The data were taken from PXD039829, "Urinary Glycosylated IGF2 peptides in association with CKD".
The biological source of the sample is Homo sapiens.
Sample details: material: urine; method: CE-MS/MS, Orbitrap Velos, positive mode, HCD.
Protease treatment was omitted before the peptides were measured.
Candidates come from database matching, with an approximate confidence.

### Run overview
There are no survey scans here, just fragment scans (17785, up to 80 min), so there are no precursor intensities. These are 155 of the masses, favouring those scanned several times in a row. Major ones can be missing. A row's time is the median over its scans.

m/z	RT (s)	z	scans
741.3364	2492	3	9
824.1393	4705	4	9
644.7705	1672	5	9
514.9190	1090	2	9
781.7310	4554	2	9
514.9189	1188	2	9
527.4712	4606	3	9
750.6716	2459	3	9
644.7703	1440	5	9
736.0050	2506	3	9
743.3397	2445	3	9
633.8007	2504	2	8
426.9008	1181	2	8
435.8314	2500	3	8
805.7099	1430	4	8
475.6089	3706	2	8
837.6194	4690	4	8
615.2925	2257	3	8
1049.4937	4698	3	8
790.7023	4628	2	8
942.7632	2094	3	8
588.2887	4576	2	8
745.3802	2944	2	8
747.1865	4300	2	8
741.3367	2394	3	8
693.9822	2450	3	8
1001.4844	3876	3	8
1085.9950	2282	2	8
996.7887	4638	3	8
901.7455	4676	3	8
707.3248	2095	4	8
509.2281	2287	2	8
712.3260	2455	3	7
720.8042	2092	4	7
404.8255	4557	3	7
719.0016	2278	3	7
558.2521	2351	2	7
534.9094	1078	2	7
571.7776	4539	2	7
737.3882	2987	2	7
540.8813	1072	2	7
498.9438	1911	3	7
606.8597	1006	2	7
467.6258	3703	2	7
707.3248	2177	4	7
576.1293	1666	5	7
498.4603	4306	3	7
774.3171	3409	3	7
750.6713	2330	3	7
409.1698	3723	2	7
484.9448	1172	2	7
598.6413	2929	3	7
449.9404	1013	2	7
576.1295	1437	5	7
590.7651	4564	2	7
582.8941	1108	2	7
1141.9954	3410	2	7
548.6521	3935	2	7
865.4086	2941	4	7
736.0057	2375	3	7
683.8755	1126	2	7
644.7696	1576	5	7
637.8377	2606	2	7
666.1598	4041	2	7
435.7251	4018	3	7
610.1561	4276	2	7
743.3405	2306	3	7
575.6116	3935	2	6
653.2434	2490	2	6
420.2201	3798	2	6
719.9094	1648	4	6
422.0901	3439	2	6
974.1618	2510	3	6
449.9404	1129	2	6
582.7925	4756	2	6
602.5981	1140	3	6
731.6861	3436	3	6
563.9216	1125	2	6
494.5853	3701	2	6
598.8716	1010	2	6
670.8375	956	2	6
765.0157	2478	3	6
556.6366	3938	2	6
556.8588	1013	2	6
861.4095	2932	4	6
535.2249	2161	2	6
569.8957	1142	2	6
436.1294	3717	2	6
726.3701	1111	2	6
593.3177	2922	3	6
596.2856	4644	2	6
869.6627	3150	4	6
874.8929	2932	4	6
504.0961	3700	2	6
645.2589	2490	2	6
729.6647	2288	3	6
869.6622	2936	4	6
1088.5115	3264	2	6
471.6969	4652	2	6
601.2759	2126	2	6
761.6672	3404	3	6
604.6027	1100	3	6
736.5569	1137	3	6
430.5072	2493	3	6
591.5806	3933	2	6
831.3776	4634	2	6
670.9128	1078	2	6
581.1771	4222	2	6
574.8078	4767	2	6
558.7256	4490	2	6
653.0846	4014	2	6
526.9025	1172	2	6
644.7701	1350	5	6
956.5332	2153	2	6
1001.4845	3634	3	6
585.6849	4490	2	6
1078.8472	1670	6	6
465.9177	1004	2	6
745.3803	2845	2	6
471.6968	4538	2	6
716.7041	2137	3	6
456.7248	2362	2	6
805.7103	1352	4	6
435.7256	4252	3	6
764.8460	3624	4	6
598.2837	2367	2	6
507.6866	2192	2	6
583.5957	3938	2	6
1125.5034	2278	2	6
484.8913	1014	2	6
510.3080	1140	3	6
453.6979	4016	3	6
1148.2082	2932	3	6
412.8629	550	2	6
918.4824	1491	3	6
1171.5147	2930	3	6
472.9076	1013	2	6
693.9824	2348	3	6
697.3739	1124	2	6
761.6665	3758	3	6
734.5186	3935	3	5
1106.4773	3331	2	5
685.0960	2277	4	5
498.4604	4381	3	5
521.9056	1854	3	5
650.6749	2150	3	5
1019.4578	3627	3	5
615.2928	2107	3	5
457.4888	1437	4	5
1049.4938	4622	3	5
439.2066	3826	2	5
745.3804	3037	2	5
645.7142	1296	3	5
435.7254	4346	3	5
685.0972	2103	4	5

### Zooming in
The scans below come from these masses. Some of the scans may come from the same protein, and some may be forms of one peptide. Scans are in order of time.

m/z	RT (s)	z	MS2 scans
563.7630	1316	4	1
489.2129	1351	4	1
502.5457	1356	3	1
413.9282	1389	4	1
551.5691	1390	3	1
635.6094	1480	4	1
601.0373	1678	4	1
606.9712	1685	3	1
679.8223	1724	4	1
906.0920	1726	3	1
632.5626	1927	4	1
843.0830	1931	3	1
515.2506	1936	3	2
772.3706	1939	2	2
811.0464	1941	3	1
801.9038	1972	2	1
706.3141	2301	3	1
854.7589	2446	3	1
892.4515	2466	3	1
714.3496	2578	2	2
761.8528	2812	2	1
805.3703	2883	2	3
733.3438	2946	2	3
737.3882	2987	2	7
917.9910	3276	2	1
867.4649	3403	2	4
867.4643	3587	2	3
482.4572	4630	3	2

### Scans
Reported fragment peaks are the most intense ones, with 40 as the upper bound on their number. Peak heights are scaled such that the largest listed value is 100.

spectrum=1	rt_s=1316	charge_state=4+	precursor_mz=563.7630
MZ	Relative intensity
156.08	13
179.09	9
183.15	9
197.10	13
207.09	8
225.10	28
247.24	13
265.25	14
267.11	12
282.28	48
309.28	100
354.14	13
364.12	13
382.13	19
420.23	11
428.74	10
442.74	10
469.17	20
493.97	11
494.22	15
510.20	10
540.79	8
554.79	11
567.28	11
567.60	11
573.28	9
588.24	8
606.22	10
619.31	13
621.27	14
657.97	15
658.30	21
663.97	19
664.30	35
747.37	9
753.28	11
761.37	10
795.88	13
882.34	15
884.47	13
Putative IDs:
- KVSREFHSHEFHSHEDML - 90%
Source protein: Osteopontin (SPP1, P10451)
Marked peaks: 884.47: b7, 442.74: b7²⁺, 554.79: b9²⁺, 619.31: b10²⁺, 761.37: b12²⁺, 663.97: b16³⁺, 795.88: b13-H2O²⁺, 664.30: b16³⁺ iso1

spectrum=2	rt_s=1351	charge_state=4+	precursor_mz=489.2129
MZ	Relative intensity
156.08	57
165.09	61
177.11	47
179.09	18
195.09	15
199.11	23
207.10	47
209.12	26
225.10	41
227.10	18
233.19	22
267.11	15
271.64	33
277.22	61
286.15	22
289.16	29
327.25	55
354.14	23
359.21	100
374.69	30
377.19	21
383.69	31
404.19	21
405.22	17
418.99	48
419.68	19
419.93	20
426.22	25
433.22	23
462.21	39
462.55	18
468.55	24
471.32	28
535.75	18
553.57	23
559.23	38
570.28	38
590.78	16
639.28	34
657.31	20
Putative IDs:
- REFHSHEFHSHEDM(+15.99)L - 95%
Source protein: Osteopontin (SPP1, P10451)
Marked peaks: 286.15: b2, 433.22: b3, 570.28: b4, 657.31: b5, 462.21: b7²⁺, 535.75: b8²⁺, 559.23: b13³⁺, 405.22: a3

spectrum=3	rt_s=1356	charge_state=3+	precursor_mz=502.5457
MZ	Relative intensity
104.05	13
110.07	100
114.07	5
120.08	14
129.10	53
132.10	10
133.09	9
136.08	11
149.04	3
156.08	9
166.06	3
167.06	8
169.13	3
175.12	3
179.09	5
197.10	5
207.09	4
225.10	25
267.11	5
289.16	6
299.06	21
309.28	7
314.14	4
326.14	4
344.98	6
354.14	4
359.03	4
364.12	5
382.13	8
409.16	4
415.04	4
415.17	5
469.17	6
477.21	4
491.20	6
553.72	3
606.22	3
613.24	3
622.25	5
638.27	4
Putative IDs:
- HSHEFHSHEDML - 90%
Source protein: Osteopontin (SPP1, P10451)
Marked peaks: 132.10: y1, 225.10: b2, 491.20: b4, 638.27: b5, 622.25: b10²⁺, 207.09: b2-H2O, 613.24: b10-H2O²⁺, 197.10: a2, 267.11: internal HE, 354.14: internal SHE, 364.12: internal HED-H2O, 382.13: internal HED, 469.17: internal SHED, 104.05: imm(M), 110.07: imm(H), 120.08: imm(F)

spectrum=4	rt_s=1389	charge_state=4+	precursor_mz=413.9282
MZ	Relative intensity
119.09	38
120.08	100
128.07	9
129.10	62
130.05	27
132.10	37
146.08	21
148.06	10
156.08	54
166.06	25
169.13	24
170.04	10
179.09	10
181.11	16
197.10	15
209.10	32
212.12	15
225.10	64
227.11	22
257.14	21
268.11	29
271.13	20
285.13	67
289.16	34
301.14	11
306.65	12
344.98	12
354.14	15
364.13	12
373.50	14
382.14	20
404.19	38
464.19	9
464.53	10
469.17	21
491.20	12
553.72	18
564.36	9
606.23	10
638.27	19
Putative IDs:
- FHSHEFHSHEDML - 90%
Source protein: Osteopontin (SPP1, P10451)
Marked peaks: 132.10: y1, 285.13: b2, 638.27: b5, 464.19: b11³⁺, 257.14: a2, 354.14: internal SHE, 364.13: internal HED-H2O, 382.14: internal HED, 469.17: internal SHED, 120.08: imm(F), 464.53: b11³⁺ iso1

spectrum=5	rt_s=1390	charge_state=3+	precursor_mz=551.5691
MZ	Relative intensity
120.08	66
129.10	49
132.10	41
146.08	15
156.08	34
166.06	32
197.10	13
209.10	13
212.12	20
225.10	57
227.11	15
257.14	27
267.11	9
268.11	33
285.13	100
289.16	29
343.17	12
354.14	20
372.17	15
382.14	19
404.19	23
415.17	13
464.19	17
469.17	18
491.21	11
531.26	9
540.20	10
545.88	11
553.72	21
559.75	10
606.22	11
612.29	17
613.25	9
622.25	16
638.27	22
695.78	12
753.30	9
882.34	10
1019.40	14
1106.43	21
Same neutral mass as scan 4, at another charge and at about the same time. Recurring here: scan 4's b2, b5 and y1.
Putative IDs:
- FHSHEFHSHEDML - 90%
Source protein: Osteopontin (SPP1, P10451)
Marked peaks: 132.10: y1, 285.13: b2, 372.17: b3, 638.27: b5, 695.78: b11²⁺, 257.14: a2, 354.14: internal SHE, 382.14: internal HED, 469.17: internal SHED, 120.08: imm(F)

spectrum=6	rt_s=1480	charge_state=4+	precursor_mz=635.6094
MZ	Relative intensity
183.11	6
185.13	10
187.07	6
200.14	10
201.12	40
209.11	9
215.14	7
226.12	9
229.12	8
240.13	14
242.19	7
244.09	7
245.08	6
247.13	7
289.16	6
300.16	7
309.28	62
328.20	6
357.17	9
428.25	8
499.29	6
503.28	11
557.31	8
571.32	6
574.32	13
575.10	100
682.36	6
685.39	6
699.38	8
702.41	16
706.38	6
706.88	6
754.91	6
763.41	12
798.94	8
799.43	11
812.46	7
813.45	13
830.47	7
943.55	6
Putative IDs:
- ALKDAKNKLEGLEDALQKAKQDL - 90%
Source protein: Keratin, type II cytoskeletal 6A (KRT6A, P02538) (or a close relative), a common contaminant
Marked peaks: 247.13: y2, 503.28: y4, 574.32: y5, 702.41: y6, 830.47: y7, 943.55: y8, 185.13: b2, 428.25: b4, 499.29: b5, 763.41: b14²⁺, 798.94: b15²⁺, 229.12: y2-H2O, 357.17: y3-H2O, 685.39: y6-NH3, 812.46: y7-H2O, 813.45: y7-NH3, 706.38: y13-NH3²⁺, 754.91: b14-NH3²⁺, 300.16: internal LEG, 328.20: internal QKA, 706.88: y13-NH3²⁺ iso1

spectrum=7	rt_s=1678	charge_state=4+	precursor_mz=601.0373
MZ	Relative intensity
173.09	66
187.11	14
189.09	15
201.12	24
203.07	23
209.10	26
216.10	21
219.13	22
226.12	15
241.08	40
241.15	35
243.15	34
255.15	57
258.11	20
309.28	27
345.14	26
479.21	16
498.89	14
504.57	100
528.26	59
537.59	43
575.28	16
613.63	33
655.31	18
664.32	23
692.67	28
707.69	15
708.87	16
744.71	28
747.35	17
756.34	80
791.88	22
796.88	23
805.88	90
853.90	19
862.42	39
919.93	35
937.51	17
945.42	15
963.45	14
Putative IDs:
- KRKANDESNEHSDVIDSQELS - 90%
Source protein: Osteopontin (SPP1, P10451)
Marked peaks: 219.13: y2, 655.31: b11²⁺, 756.34: b13²⁺, 504.57: b13³⁺, 805.88: b14²⁺, 537.59: b14³⁺, 862.42: b15²⁺, 575.28: b15³⁺, 919.93: b16²⁺, 613.63: b16³⁺, 963.45: b17²⁺, 201.12: y2-H2O, 747.35: b13-H2O²⁺, 796.88: b14-H2O²⁺, 853.90: b15-NH3²⁺, 203.07: internal SD, 216.10: internal SQ, 258.11: internal QE

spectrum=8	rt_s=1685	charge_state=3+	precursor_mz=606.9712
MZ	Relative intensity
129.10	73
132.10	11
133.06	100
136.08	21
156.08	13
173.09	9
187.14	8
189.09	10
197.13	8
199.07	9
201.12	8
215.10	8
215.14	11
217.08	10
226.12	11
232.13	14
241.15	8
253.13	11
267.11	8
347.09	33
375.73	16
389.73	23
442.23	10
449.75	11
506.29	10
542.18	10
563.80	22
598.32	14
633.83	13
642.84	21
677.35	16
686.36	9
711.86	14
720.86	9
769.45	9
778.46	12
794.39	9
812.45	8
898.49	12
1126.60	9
Putative IDs:
- KFRISHELDSASSEVN - 99%
Source protein: Osteopontin (SPP1, P10451)
Marked peaks: 133.06: y1, 232.13: y2, 769.45: b6, 898.49: b7, 449.75: b7²⁺, 506.29: b8²⁺, 1126.60: b9, 563.80: b9²⁺, 642.84: b11²⁺, 686.36: b12²⁺, 794.39: b14²⁺, 215.10: y2-NH3, 598.32: b10-H2O²⁺, 633.83: b11-H2O²⁺, 677.35: b12-H2O²⁺, 720.86: b13-H2O²⁺, 189.09: internal SE-CO, 199.07: internal SE-H2O, 201.12: internal IS, 217.08: internal SE, 267.11: internal HE

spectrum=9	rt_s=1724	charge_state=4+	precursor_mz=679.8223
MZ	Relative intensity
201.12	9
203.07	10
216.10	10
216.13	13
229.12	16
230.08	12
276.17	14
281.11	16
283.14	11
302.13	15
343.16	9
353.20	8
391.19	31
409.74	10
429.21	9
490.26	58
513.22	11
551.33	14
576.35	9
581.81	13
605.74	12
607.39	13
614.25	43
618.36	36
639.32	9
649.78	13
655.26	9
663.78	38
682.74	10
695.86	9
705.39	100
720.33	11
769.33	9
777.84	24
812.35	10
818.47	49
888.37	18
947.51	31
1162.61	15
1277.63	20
Putative IDs:
- KANDESNEHSDVIDSQELSKVSRE - 99%
Source protein: Osteopontin (SPP1, P10451)
Marked peaks: 391.19: y3, 490.26: y4, 618.36: y5, 705.39: y6, 353.20: y6²⁺, 818.47: y7, 409.74: y7²⁺, 947.51: y8, 1162.61: y10, 581.81: y10²⁺, 1277.63: y11, 639.32: y11²⁺, 695.86: y12²⁺, 429.21: b4, 888.37: b8, 513.22: b9²⁺, 614.25: b11²⁺, 663.78: b12²⁺, 720.33: b13²⁺, 777.84: b14²⁺, 605.74: b11-NH3²⁺, 655.26: b12-NH3²⁺, 769.33: b14-NH3²⁺, 812.35: b15-H2O²⁺, 201.12: internal LS, 203.07: internal SD, 216.10: internal SQ, 216.13: internal SK, 229.12: internal ID, 230.08: internal ND, 302.13: internal SDV

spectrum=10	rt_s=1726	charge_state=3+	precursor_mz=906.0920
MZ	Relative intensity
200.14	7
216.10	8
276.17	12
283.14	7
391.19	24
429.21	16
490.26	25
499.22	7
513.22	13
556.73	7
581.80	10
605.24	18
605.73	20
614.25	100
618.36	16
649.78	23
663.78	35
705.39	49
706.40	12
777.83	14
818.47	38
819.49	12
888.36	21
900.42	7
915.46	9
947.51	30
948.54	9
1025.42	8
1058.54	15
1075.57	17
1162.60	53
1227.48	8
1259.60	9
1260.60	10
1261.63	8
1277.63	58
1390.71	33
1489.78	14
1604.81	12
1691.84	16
Same neutral mass as scan 9, in a different charge state and at about the same time. Shared peaks include scan 9's y4, y5, y6, y7, y8, y10, y10²⁺ and y11.
Putative IDs:
- KANDESNEHSDVIDSQELSKVSRE - 99%
Source protein: Osteopontin (SPP1, P10451)
Marked peaks: 391.19: y3, 490.26: y4, 618.36: y5, 705.39: y6, 818.47: y7, 947.51: y8, 1075.57: y9, 1162.60: y10, 581.80: y10²⁺, 1277.63: y11, 1390.71: y12, 1489.78: y13, 1604.81: y14, 1691.84: y15, 200.14: b2, 429.21: b4, 888.36: b8, 1025.42: b9, 513.22: b9²⁺, 556.73: b10²⁺, 1227.48: b11, 614.25: b11²⁺, 663.78: b12²⁺, 777.83: b14²⁺, 1058.54: y9-NH3, 1260.60: y11-NH3, 605.24: b11-H2O²⁺, 605.73: b11-NH3²⁺, 900.42: parent-NH3³⁺, 216.10: internal SQ

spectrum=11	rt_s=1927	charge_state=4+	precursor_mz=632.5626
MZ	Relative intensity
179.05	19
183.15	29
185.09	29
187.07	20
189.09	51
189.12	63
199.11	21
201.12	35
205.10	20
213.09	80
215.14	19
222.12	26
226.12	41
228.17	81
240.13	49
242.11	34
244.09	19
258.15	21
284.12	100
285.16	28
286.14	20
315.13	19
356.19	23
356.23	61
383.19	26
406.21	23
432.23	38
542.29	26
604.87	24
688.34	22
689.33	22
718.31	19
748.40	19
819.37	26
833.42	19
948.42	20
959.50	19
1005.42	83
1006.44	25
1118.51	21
Putative IDs:
- VKQADSGSSEEKQLYNKYPDAVA - 60%
- anything else - 40%
Source protein: Osteopontin (SPP1, P10451), if the peptide is right
Marked peaks: 189.12: y2, 228.17: b2, 356.23: b3, 542.29: b5

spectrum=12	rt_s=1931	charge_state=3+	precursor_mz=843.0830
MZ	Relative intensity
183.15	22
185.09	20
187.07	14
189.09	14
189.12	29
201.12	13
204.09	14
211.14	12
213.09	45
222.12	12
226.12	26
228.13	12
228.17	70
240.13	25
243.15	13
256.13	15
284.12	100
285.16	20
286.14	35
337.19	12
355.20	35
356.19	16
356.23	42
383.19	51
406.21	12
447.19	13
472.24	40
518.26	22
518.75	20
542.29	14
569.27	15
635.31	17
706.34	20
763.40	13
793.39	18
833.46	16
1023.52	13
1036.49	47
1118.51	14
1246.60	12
Putative IDs:
- VKQADSGSSEEKQLYNKYPDAVA - 90%
Source protein: Osteopontin (SPP1, P10451)
Marked peaks: 189.12: y2, 472.24: y5, 635.31: y6, 763.40: y7, 228.17: b2, 356.23: b3, 542.29: b5, 1118.51: b11, 1246.60: b12, 211.14: b2-NH3, 284.12: internal PDA, 286.14: internal DAV, 383.19: internal PDAV, 406.21: internal YNK, 447.19: internal YPDA, 569.27: internal YNKY

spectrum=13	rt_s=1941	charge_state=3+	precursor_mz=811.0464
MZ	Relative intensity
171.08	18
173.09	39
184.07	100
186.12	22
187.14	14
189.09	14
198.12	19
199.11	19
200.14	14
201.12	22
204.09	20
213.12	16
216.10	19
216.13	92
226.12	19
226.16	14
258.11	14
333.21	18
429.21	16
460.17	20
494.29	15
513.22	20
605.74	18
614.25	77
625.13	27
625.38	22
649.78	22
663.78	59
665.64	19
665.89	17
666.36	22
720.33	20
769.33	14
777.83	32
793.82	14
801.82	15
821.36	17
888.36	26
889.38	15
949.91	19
Relative to scan 10, the neutral mass is about 285.14 Da lighter. Recurring here: that scan's b2, b4, b8, b9²⁺, b11²⁺, b12²⁺ and b14²⁺. Shifted by that mass: that scan's y5 to 333.21 (y3 here).
Putative IDs:
- KANDESNEHSDVIDSQELSKVS - 99%
Source protein: Osteopontin (SPP1, P10451)
Marked peaks: 333.21: y3, 200.14: b2, 429.21: b4, 888.36: b8, 513.22: b9²⁺, 614.25: b11²⁺, 663.78: b12²⁺, 720.33: b13²⁺, 777.83: b14²⁺, 821.36: b15²⁺, 949.91: b17²⁺, 605.74: b11-NH3²⁺, 769.33: b14-NH3²⁺, 460.17: internal ESNE

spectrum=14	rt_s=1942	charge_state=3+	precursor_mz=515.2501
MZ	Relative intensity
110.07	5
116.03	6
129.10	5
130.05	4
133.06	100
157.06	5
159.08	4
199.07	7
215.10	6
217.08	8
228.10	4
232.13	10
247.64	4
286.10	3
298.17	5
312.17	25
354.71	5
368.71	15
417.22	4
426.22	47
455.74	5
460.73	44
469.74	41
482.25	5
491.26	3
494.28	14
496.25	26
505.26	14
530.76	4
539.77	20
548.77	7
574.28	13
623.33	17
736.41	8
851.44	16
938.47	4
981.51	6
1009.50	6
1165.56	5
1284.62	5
Against scan 8, this peptide measures about 275.16 Da lighter. Recurring here: that scan's y1 and y2. Shifted by that mass, divided by the ion's charge: scan 8's b6 to 494.28 (b4 here), b7 to 623.33 (b5 here), b7²⁺ to 312.17 (b5²⁺ here), b8²⁺ to 368.71 (b6²⁺ here), b9 to 851.44 (b7 here).
Putative IDs:
- RISHELDSASSEVN - 99%
Source protein: Osteopontin (SPP1, P10451)
Marked peaks: 133.06: y1, 232.13: y2, 494.28: b4, 247.64: b4²⁺, 623.33: b5, 312.17: b5²⁺, 736.41: b6, 368.71: b6²⁺, 851.44: b7, 426.22: b7²⁺, 938.47: b8, 469.74: b8²⁺, 1009.50: b9, 505.26: b9²⁺, 548.77: b10²⁺, 116.03: y1-NH3, 215.10: y2-NH3, 417.22: b7-H2O²⁺, 460.73: b8-H2O²⁺, 496.25: b9-H2O²⁺, 539.77: b10-H2O²⁺, 1165.56: b11-H2O, 981.51: a9, 159.08: internal SA, 199.07: internal SE-H2O, 217.08: internal SE, 110.07: imm(H)

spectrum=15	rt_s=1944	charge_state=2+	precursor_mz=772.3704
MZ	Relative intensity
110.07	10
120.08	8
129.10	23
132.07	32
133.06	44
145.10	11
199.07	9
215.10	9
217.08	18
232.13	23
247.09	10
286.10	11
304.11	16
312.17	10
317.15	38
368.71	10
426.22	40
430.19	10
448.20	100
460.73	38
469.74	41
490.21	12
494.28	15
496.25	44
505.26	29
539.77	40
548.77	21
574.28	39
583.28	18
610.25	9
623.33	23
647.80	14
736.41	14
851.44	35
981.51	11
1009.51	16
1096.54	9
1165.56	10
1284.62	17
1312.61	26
Same neutral mass as scan 14, in a different charge state and at about the same time. Recurring here: that scan's b7, b7²⁺, b8²⁺, b9, b9²⁺, b10²⁺, y1 and y2.
Putative IDs:
- RISHELDSASSEVN - 99%
Source protein: Osteopontin (SPP1, P10451)
Marked peaks: 133.06: y1, 232.13: y2, 448.20: y4, 494.28: b4, 623.33: b5, 736.41: b6, 851.44: b7, 426.22: b7²⁺, 469.74: b8²⁺, 1009.51: b9, 505.26: b9²⁺, 1096.54: b10, 548.77: b10²⁺, 1312.61: b12, 215.10: y2-NH3, 430.19: y4-H2O, 460.73: b8-H2O²⁺, 496.25: b9-H2O²⁺, 539.77: b10-H2O²⁺, 1165.56: b11-H2O, 583.28: b11-H2O²⁺, 647.80: b12-H2O²⁺, 981.51: a9, 1284.62: a12, 199.07: internal SE-H2O, 217.08: internal SE, 286.10: internal SSE-H2O, 304.11: internal SSE, 110.07: imm(H)

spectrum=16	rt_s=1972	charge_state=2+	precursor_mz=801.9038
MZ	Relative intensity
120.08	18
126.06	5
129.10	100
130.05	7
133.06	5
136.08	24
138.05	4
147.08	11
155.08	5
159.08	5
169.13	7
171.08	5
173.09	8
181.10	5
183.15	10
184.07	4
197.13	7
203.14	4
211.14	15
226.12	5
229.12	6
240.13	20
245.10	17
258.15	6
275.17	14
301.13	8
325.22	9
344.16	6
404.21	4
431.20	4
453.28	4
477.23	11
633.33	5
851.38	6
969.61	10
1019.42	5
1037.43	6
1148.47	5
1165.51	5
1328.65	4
Putative IDs:
- IPVKQADSGSSEEKQ - 99%
Source protein: Osteopontin (SPP1, P10451)
Marked peaks: 147.08: y1, 275.17: y2, 404.21: y3, 851.38: y8, 1037.43: y10, 1165.51: y11, 211.14: b2, 130.05: y1-NH3, 258.15: y2-NH3, 1019.42: y10-H2O, 1148.47: y11-NH3, 183.15: a2, 325.22: internal PVK, 453.28: internal PVKQ

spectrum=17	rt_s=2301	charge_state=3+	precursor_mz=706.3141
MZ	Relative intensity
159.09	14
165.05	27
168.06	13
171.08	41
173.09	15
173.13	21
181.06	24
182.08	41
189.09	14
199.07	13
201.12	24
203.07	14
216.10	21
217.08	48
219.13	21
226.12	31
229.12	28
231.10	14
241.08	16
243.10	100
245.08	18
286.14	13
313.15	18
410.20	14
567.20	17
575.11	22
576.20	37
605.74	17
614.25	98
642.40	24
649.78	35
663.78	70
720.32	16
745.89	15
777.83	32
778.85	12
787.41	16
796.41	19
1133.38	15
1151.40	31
Relative to scan 7, this peptide measures about 284.20 Da lighter. Shared peaks include that scan's y2. Moved by the same mass, divided by the ion's charge: scan 7's b13²⁺ to 614.25 (b11²⁺ here), b14²⁺ to 663.78 (b12²⁺ here), b15²⁺ to 720.32 (b13²⁺ here), b16²⁺ to 777.83 (b14²⁺ here).
Putative IDs:
- KANDESNEHSDVIDSQELS - 90%
Source protein: Osteopontin (SPP1, P10451)
Marked peaks: 219.13: y2, 614.25: b11²⁺, 663.78: b12²⁺, 720.32: b13²⁺, 777.83: b14²⁺, 201.12: y2-H2O, 605.74: b11-NH3²⁺

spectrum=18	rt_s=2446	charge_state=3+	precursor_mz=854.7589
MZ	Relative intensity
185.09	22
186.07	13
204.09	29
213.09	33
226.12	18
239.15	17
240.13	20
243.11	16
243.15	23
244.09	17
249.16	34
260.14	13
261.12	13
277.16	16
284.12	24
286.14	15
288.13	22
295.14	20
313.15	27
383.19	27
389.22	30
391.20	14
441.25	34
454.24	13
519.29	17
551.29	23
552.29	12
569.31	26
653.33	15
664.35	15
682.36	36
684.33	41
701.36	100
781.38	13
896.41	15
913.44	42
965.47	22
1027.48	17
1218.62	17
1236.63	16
Putative IDs:
- LYNKYPDAVATWLNPDPSQKQN - 99%
Source protein: Osteopontin (SPP1, P10451)
Marked peaks: 261.12: y2, 389.22: y3, 701.36: y6, 913.44: y8, 1027.48: y9, 277.16: b2, 391.20: b3, 519.29: b4, 682.36: b5, 965.47: b8, 1236.63: b11, 243.11: y2-H2O, 244.09: y2-NH3, 684.33: y6-NH3, 896.41: y8-NH3, 664.35: b5-H2O, 1218.62: b11-H2O, 249.16: a2, 185.09: internal PS, 213.09: internal PD, 243.15: internal NK, 260.14: internal TW-CO, 284.12: internal PDA, 286.14: internal DAV, 288.13: internal TW, 295.14: internal PSQ-H2O, 313.15: internal PSQ, 383.19: internal PDAV, 441.25: internal PSQK, 569.31: internal PSQKQ, 653.33: internal PDPSQK

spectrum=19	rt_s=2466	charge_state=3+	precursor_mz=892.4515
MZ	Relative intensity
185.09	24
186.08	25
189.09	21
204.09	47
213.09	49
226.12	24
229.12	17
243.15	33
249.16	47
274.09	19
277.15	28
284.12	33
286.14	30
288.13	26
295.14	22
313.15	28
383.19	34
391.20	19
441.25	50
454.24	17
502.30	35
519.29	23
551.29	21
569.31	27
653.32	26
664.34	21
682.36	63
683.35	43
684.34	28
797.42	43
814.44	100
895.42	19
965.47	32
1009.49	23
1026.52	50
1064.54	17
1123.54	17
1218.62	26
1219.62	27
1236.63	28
Against scan 18, the neutral mass is about 113.08 Da heavier. The peaks in common include that scan's b2, b3, b4, b5, b8 and b11. Moved by the same mass: scan 18's y3 to 502.30 (y4 here), y6 to 814.44 (y7 here), y8 to 1026.52 (y9 here).
Putative IDs:
- LYNKYPDAVATWLNPDPSQKQNL - 90%
Source protein: Osteopontin (SPP1, P10451)
Marked peaks: 502.30: y4, 814.44: y7, 1026.52: y9, 277.15: b2, 391.20: b3, 519.29: b4, 682.36: b5, 965.47: b8, 1064.54: b9, 1236.63: b11, 229.12: y2-NH3, 797.42: y7-NH3, 1009.49: y9-NH3, 1123.54: y10-NH3, 664.34: b5-H2O, 1218.62: b11-H2O, 249.16: a2, 185.09: internal PS, 213.09: internal PD, 243.15: internal NK, 284.12: internal PDA, 286.14: internal DAV, 288.13: internal TW, 295.14: internal PSQ-H2O, 313.15: internal PSQ, 383.19: internal PDAV, 441.25: internal PSQK, 569.31: internal PSQKQ, 653.32: internal PDPSQK, 683.35: internal PSQKQN, 1219.62: b11-H2O iso1

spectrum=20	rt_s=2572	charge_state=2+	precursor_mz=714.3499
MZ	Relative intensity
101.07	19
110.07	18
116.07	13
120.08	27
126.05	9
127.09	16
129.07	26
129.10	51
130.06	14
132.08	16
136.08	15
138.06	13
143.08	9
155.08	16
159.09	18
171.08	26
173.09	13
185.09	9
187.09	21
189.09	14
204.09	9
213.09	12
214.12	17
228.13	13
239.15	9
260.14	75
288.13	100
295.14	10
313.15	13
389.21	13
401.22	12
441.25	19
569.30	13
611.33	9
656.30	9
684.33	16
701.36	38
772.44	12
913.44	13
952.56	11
Compared with scan 18, the neutral mass is about 1134.57 Da lighter. Shared peaks include that scan's y3, y6 and y8.
Putative IDs:
- TWLNPDPSQKQN - 90%
Source protein: Osteopontin (SPP1, P10451)
Marked peaks: 389.21: y3, 701.36: y6, 913.44: y8, 288.13: b2, 401.22: b3, 684.33: y6-NH3, 260.14: a2, 295.14: internal PSQ-H2O, 313.15: internal PSQ, 441.25: internal PSQK, 569.30: internal PSQKQ, 101.07: imm(Q), 159.09: imm(W)

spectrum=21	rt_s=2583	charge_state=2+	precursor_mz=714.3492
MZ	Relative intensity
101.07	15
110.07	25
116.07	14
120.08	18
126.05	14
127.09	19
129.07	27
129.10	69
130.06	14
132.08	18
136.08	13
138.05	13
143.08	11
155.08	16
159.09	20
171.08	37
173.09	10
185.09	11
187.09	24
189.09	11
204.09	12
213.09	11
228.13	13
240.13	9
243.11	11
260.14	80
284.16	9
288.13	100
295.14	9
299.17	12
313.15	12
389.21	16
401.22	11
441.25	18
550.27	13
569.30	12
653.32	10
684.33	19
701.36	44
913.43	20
Same precursor as scan 20 and at about the same time. Recurring here: scan 20's b2, b3, y3, y6 and y8.
Putative IDs:
- TWLNPDPSQKQN - 90%
Source protein: Osteopontin (SPP1, P10451)
Marked peaks: 389.21: y3, 701.36: y6, 913.43: y8, 288.13: b2, 401.22: b3, 243.11: y2-H2O, 684.33: y6-NH3, 260.14: a2, 295.14: internal PSQ-H2O, 313.15: internal PSQ, 441.25: internal PSQK, 569.30: internal PSQKQ, 653.32: internal PDPSQK, 101.07: imm(Q), 159.09: imm(W)

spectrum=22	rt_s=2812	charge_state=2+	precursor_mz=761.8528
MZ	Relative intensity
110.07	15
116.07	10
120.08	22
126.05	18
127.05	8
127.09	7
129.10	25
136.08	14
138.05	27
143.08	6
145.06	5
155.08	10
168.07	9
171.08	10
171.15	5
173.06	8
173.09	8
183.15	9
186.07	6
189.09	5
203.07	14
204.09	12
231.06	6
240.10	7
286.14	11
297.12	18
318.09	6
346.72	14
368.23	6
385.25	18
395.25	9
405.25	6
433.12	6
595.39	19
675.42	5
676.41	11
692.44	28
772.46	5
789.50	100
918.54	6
Putative IDs:
- GDSDDDEPPPLPRL - 90%
Source protein: Membrane-associated progesterone receptor component 1 (PGRMC1, O00264)
Marked peaks: 385.25: y3, 595.39: y5, 692.44: y6, 789.50: y7, 395.25: y7²⁺, 918.54: y8, 173.06: b2, 368.23: y3-NH3, 675.42: y6-NH3, 772.46: y7-NH3, 145.06: a2, 318.09: internal DSD, 405.25: internal PPPL, 433.12: internal DSDD

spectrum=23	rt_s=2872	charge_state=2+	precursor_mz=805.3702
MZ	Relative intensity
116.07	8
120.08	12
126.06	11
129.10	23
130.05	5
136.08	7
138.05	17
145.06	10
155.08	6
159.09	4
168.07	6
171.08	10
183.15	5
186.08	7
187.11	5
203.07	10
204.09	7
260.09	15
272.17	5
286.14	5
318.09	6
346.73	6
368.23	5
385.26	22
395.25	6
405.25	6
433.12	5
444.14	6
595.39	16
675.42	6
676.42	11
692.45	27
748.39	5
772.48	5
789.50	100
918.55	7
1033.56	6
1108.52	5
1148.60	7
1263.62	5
Relative to scan 22, the neutral mass is about 87.03 Da heavier. Recurring here: that scan's y3, y5, y6, y7, y7²⁺ and y8. Shifted by that mass: scan 22's b2 to 260.09 (b3 here).
Putative IDs:
- SGDSDDDEPPPLPRL - 99%
Source protein: Membrane-associated progesterone receptor component 1 (PGRMC1, O00264)
Marked peaks: 385.26: y3, 595.39: y5, 692.45: y6, 789.50: y7, 395.25: y7²⁺, 918.55: y8, 1033.56: y9, 1148.60: y10, 1263.62: y11, 145.06: b2, 260.09: b3, 368.23: y3-NH3, 675.42: y6-NH3, 772.48: y7-NH3, 444.14: b5-H2O, 203.07: internal DS, 318.09: internal DSD, 405.25: internal PPPL, 433.12: internal DSDD

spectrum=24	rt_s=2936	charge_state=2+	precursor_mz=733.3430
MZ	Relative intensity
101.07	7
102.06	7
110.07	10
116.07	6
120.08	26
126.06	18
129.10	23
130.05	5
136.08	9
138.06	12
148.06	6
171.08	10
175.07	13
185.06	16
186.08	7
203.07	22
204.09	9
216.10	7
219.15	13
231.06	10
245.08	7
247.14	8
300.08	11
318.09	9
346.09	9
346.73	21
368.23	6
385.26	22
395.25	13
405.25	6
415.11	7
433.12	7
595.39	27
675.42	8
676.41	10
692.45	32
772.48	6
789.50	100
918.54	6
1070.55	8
Against scan 22, this peptide measures about 57.02 Da lighter. Shared peaks include that scan's y3, y5, y6, y7, y7²⁺ and y8.
Putative IDs:
- DSDDDEPPPLPRL - 99%
Source protein: Membrane-associated progesterone receptor component 1 (PGRMC1, O00264)
Marked peaks: 385.26: y3, 595.39: y5, 692.45: y6, 346.73: y6²⁺, 789.50: y7, 395.25: y7²⁺, 918.54: y8, 203.07: b2, 318.09: b3, 433.12: b4, 368.23: y3-NH3, 675.42: y6-NH3, 772.48: y7-NH3, 185.06: b2-H2O, 300.08: b3-H2O, 415.11: b4-H2O, 175.07: a2, 231.06: internal DD, 245.08: internal DE, 346.09: internal DDD, 405.25: internal PPPL, 102.06: imm(E)

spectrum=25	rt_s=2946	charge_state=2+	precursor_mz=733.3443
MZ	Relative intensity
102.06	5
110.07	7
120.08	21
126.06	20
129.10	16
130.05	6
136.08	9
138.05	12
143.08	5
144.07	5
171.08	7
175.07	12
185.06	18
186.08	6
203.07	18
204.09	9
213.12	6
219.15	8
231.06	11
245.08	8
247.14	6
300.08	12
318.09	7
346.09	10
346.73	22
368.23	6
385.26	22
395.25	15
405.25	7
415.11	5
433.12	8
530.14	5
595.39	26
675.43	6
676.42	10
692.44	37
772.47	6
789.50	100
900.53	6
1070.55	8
Same precursor as scan 24 and at about the same time. The peaks in common include that scan's b3, b4, y3, y5, y6, y6²⁺, y7 and y7²⁺.
Putative IDs:
- DSDDDEPPPLPRL - 99%
Source protein: Membrane-associated progesterone receptor component 1 (PGRMC1, O00264)
Marked peaks: 385.26: y3, 595.39: y5, 692.44: y6, 346.73: y6²⁺, 789.50: y7, 395.25: y7²⁺, 203.07: b2, 318.09: b3, 433.12: b4, 368.23: y3-NH3, 772.47: y7-NH3, 900.53: y8-H2O, 185.06: b2-H2O, 300.08: b3-H2O, 415.11: b4-H2O, 530.14: b5-H2O, 175.07: a2, 231.06: internal DD, 245.08: internal DE, 346.09: internal DDD, 405.25: internal PPPL, 102.06: imm(E)

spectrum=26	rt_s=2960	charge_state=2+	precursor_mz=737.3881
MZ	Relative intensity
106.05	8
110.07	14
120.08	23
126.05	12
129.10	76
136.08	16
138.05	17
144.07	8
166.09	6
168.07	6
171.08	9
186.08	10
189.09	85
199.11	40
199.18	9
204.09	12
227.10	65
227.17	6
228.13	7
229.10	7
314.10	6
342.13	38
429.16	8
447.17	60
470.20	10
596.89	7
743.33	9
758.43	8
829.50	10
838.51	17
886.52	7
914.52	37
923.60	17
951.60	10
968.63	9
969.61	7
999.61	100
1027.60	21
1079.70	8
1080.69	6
Putative IDs:
- FRVVAQGVGIPEDS - 90%
Source protein: Protein AMBP (AMBP, P02760)
Marked peaks: 106.05: y1, 447.17: y4, 758.43: b7, 914.52: b9, 1027.60: b10, 429.16: y4-H2O, 886.52: a9, 999.61: a10, 120.08: imm(F)

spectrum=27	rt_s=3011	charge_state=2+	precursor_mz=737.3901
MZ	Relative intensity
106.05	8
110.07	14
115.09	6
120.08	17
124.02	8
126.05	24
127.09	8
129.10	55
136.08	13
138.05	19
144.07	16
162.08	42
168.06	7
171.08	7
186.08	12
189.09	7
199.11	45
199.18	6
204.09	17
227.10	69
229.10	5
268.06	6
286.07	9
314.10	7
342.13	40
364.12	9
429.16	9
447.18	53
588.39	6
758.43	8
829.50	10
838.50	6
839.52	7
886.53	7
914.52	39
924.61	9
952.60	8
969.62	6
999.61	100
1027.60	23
The same precursor as scan 26. Recurring here: that scan's b7, b9, b10, y1 and y4.
Putative IDs:
- FRVVAQGVGIPEDS - 90%
Source protein: Protein AMBP (AMBP, P02760)
Marked peaks: 106.05: y1, 447.18: y4, 758.43: b7, 914.52: b9, 1027.60: b10, 429.16: y4-H2O, 886.53: a9, 999.61: a10, 342.13: internal PED, 120.08: imm(F)

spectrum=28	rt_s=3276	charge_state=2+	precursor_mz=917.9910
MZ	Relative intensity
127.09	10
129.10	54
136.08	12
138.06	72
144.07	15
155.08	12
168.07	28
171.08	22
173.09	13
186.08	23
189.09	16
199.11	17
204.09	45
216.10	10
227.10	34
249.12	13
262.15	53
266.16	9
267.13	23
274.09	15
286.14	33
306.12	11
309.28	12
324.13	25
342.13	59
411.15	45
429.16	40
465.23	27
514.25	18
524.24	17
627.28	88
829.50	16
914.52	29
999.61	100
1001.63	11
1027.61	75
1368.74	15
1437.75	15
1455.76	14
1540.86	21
Putative IDs:
- FRVVAQGVGIPEDSIFT - 90%
Source protein: Protein AMBP (AMBP, P02760)
Marked peaks: 267.13: y2, 914.52: b9, 1027.61: b10, 1368.74: b13, 1455.76: b14, 249.12: y2-H2O, 1437.75: b14-H2O, 999.61: a10

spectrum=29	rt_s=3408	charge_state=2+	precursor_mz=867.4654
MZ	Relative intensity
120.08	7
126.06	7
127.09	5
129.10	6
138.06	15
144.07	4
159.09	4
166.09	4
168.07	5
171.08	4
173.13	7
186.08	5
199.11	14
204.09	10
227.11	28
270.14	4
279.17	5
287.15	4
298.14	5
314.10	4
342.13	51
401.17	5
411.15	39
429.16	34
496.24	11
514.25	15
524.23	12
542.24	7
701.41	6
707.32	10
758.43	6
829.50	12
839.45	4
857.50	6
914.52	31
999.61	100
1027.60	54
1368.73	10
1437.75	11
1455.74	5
Relative to scan 28, the neutral mass is about 101.05 Da lighter. Shared peaks include that scan's b9, b10, b13 and b14.
Putative IDs:
- FRVVAQGVGIPEDSIF - 99%
Source protein: Protein AMBP (AMBP, P02760)
Marked peaks: 279.17: y2, 707.32: y6, 701.41: b6, 758.43: b7, 857.50: b8, 914.52: b9, 1027.60: b10, 1368.73: b13, 1455.74: b14, 287.15: b2-NH3, 1437.75: b14-H2O, 829.50: a8, 999.61: a10, 342.13: internal PED, 429.16: internal PEDS, 542.24: internal PEDSI

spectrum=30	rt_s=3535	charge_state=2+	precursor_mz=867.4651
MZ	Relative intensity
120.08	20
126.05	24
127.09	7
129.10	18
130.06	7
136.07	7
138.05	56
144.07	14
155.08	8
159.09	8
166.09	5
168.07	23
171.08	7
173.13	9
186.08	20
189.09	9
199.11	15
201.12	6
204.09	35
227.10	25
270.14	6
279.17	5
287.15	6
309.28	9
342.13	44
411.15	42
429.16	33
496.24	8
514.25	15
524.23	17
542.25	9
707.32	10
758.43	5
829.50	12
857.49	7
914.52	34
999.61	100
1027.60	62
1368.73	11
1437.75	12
Same precursor as scan 29, but 2 min later. Recurring here: scan 29's b7, b8, b9, b10, b13, y2 and y6.
Putative IDs:
- FRVVAQGVGIPEDSIF - 90%
Source protein: Protein AMBP (AMBP, P02760)
Marked peaks: 166.09: y1, 279.17: y2, 707.32: y6, 758.43: b7, 857.49: b8, 914.52: b9, 1027.60: b10, 1368.73: b13, 287.15: b2-NH3, 1437.75: b14-H2O, 829.50: a8, 999.61: a10, 342.13: internal PED, 429.16: internal PEDS, 542.25: internal PEDSI, 120.08: imm(F)

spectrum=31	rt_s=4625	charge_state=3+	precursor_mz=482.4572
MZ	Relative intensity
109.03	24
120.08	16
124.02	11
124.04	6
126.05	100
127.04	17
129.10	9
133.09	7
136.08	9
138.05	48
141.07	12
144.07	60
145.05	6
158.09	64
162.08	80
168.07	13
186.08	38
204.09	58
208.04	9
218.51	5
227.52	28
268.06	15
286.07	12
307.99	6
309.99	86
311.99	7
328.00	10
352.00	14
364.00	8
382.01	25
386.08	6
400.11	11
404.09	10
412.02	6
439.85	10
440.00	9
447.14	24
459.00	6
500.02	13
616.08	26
Putative IDs: unidentified

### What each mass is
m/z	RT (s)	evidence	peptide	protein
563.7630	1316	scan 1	KVSREFHSHEFHSHEDML	SPP1
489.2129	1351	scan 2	REFHSHEFHSHEDM(+15.99)L	SPP1
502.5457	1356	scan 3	HSHEFHSHEDML	SPP1
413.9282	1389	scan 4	FHSHEFHSHEDML	SPP1
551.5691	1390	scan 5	FHSHEFHSHEDML	SPP1
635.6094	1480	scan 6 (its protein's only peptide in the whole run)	ALKDAKNKLEGLEDALQKAKQDL	KRT6A (or a close relative), a contaminant (rests on one peptide)
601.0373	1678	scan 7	KRKANDESNEHSDVIDSQELS	SPP1
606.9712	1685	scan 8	KFRISHELDSASSEVN	SPP1
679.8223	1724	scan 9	KANDESNEHSDVIDSQELSKVSRE	SPP1
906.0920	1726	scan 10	KANDESNEHSDVIDSQELSKVSRE	SPP1
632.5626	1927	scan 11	VKQADSGSSEEKQLYNKYPDAVA (uncertain)	SPP1, if the peptide is right
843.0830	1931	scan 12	VKQADSGSSEEKQLYNKYPDAVA	SPP1
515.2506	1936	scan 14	RISHELDSASSEVN	SPP1
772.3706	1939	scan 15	RISHELDSASSEVN	SPP1
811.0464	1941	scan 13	KANDESNEHSDVIDSQELSKVS	SPP1
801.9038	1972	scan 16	IPVKQADSGSSEEKQ	SPP1
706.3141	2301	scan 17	KANDESNEHSDVIDSQELS	SPP1
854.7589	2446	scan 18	LYNKYPDAVATWLNPDPSQKQN	SPP1
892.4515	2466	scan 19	LYNKYPDAVATWLNPDPSQKQNL	SPP1
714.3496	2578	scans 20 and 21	TWLNPDPSQKQN	SPP1
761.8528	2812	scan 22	GDSDDDEPPPLPRL	PGRMC1
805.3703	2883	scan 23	SGDSDDDEPPPLPRL	PGRMC1
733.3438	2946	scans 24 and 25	DSDDDEPPPLPRL	PGRMC1
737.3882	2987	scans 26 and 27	FRVVAQGVGIPEDS	AMBP
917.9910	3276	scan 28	FRVVAQGVGIPEDSIFT	AMBP
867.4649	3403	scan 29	FRVVAQGVGIPEDSIF	AMBP
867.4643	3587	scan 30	FRVVAQGVGIPEDSIF	AMBP
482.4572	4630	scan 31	not assigned	-

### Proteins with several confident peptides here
- Scans 1, 2, 3, 4, 5, 7, 8, 9, 10, 12, 13, 14, 15, 16, 17, 18, 19, 20 and 21: 15 peptides of Osteopontin (SPP1, P10451). These scans cover residues 17-54, 247-285 and 299-314 of its 314 residues. Scan 11 may belong here too.
- Scans 22, 23, 24 and 25: 3 peptides of Membrane-associated progesterone receptor component 1 (PGRMC1, O00264). These scans cover residues 54-68 of its 195 residues.
- Scans 26, 27, 28, 29 and 30: 3 peptides of Protein AMBP (AMBP, P02760). These scans cover residues 165-181 of its 352 residues.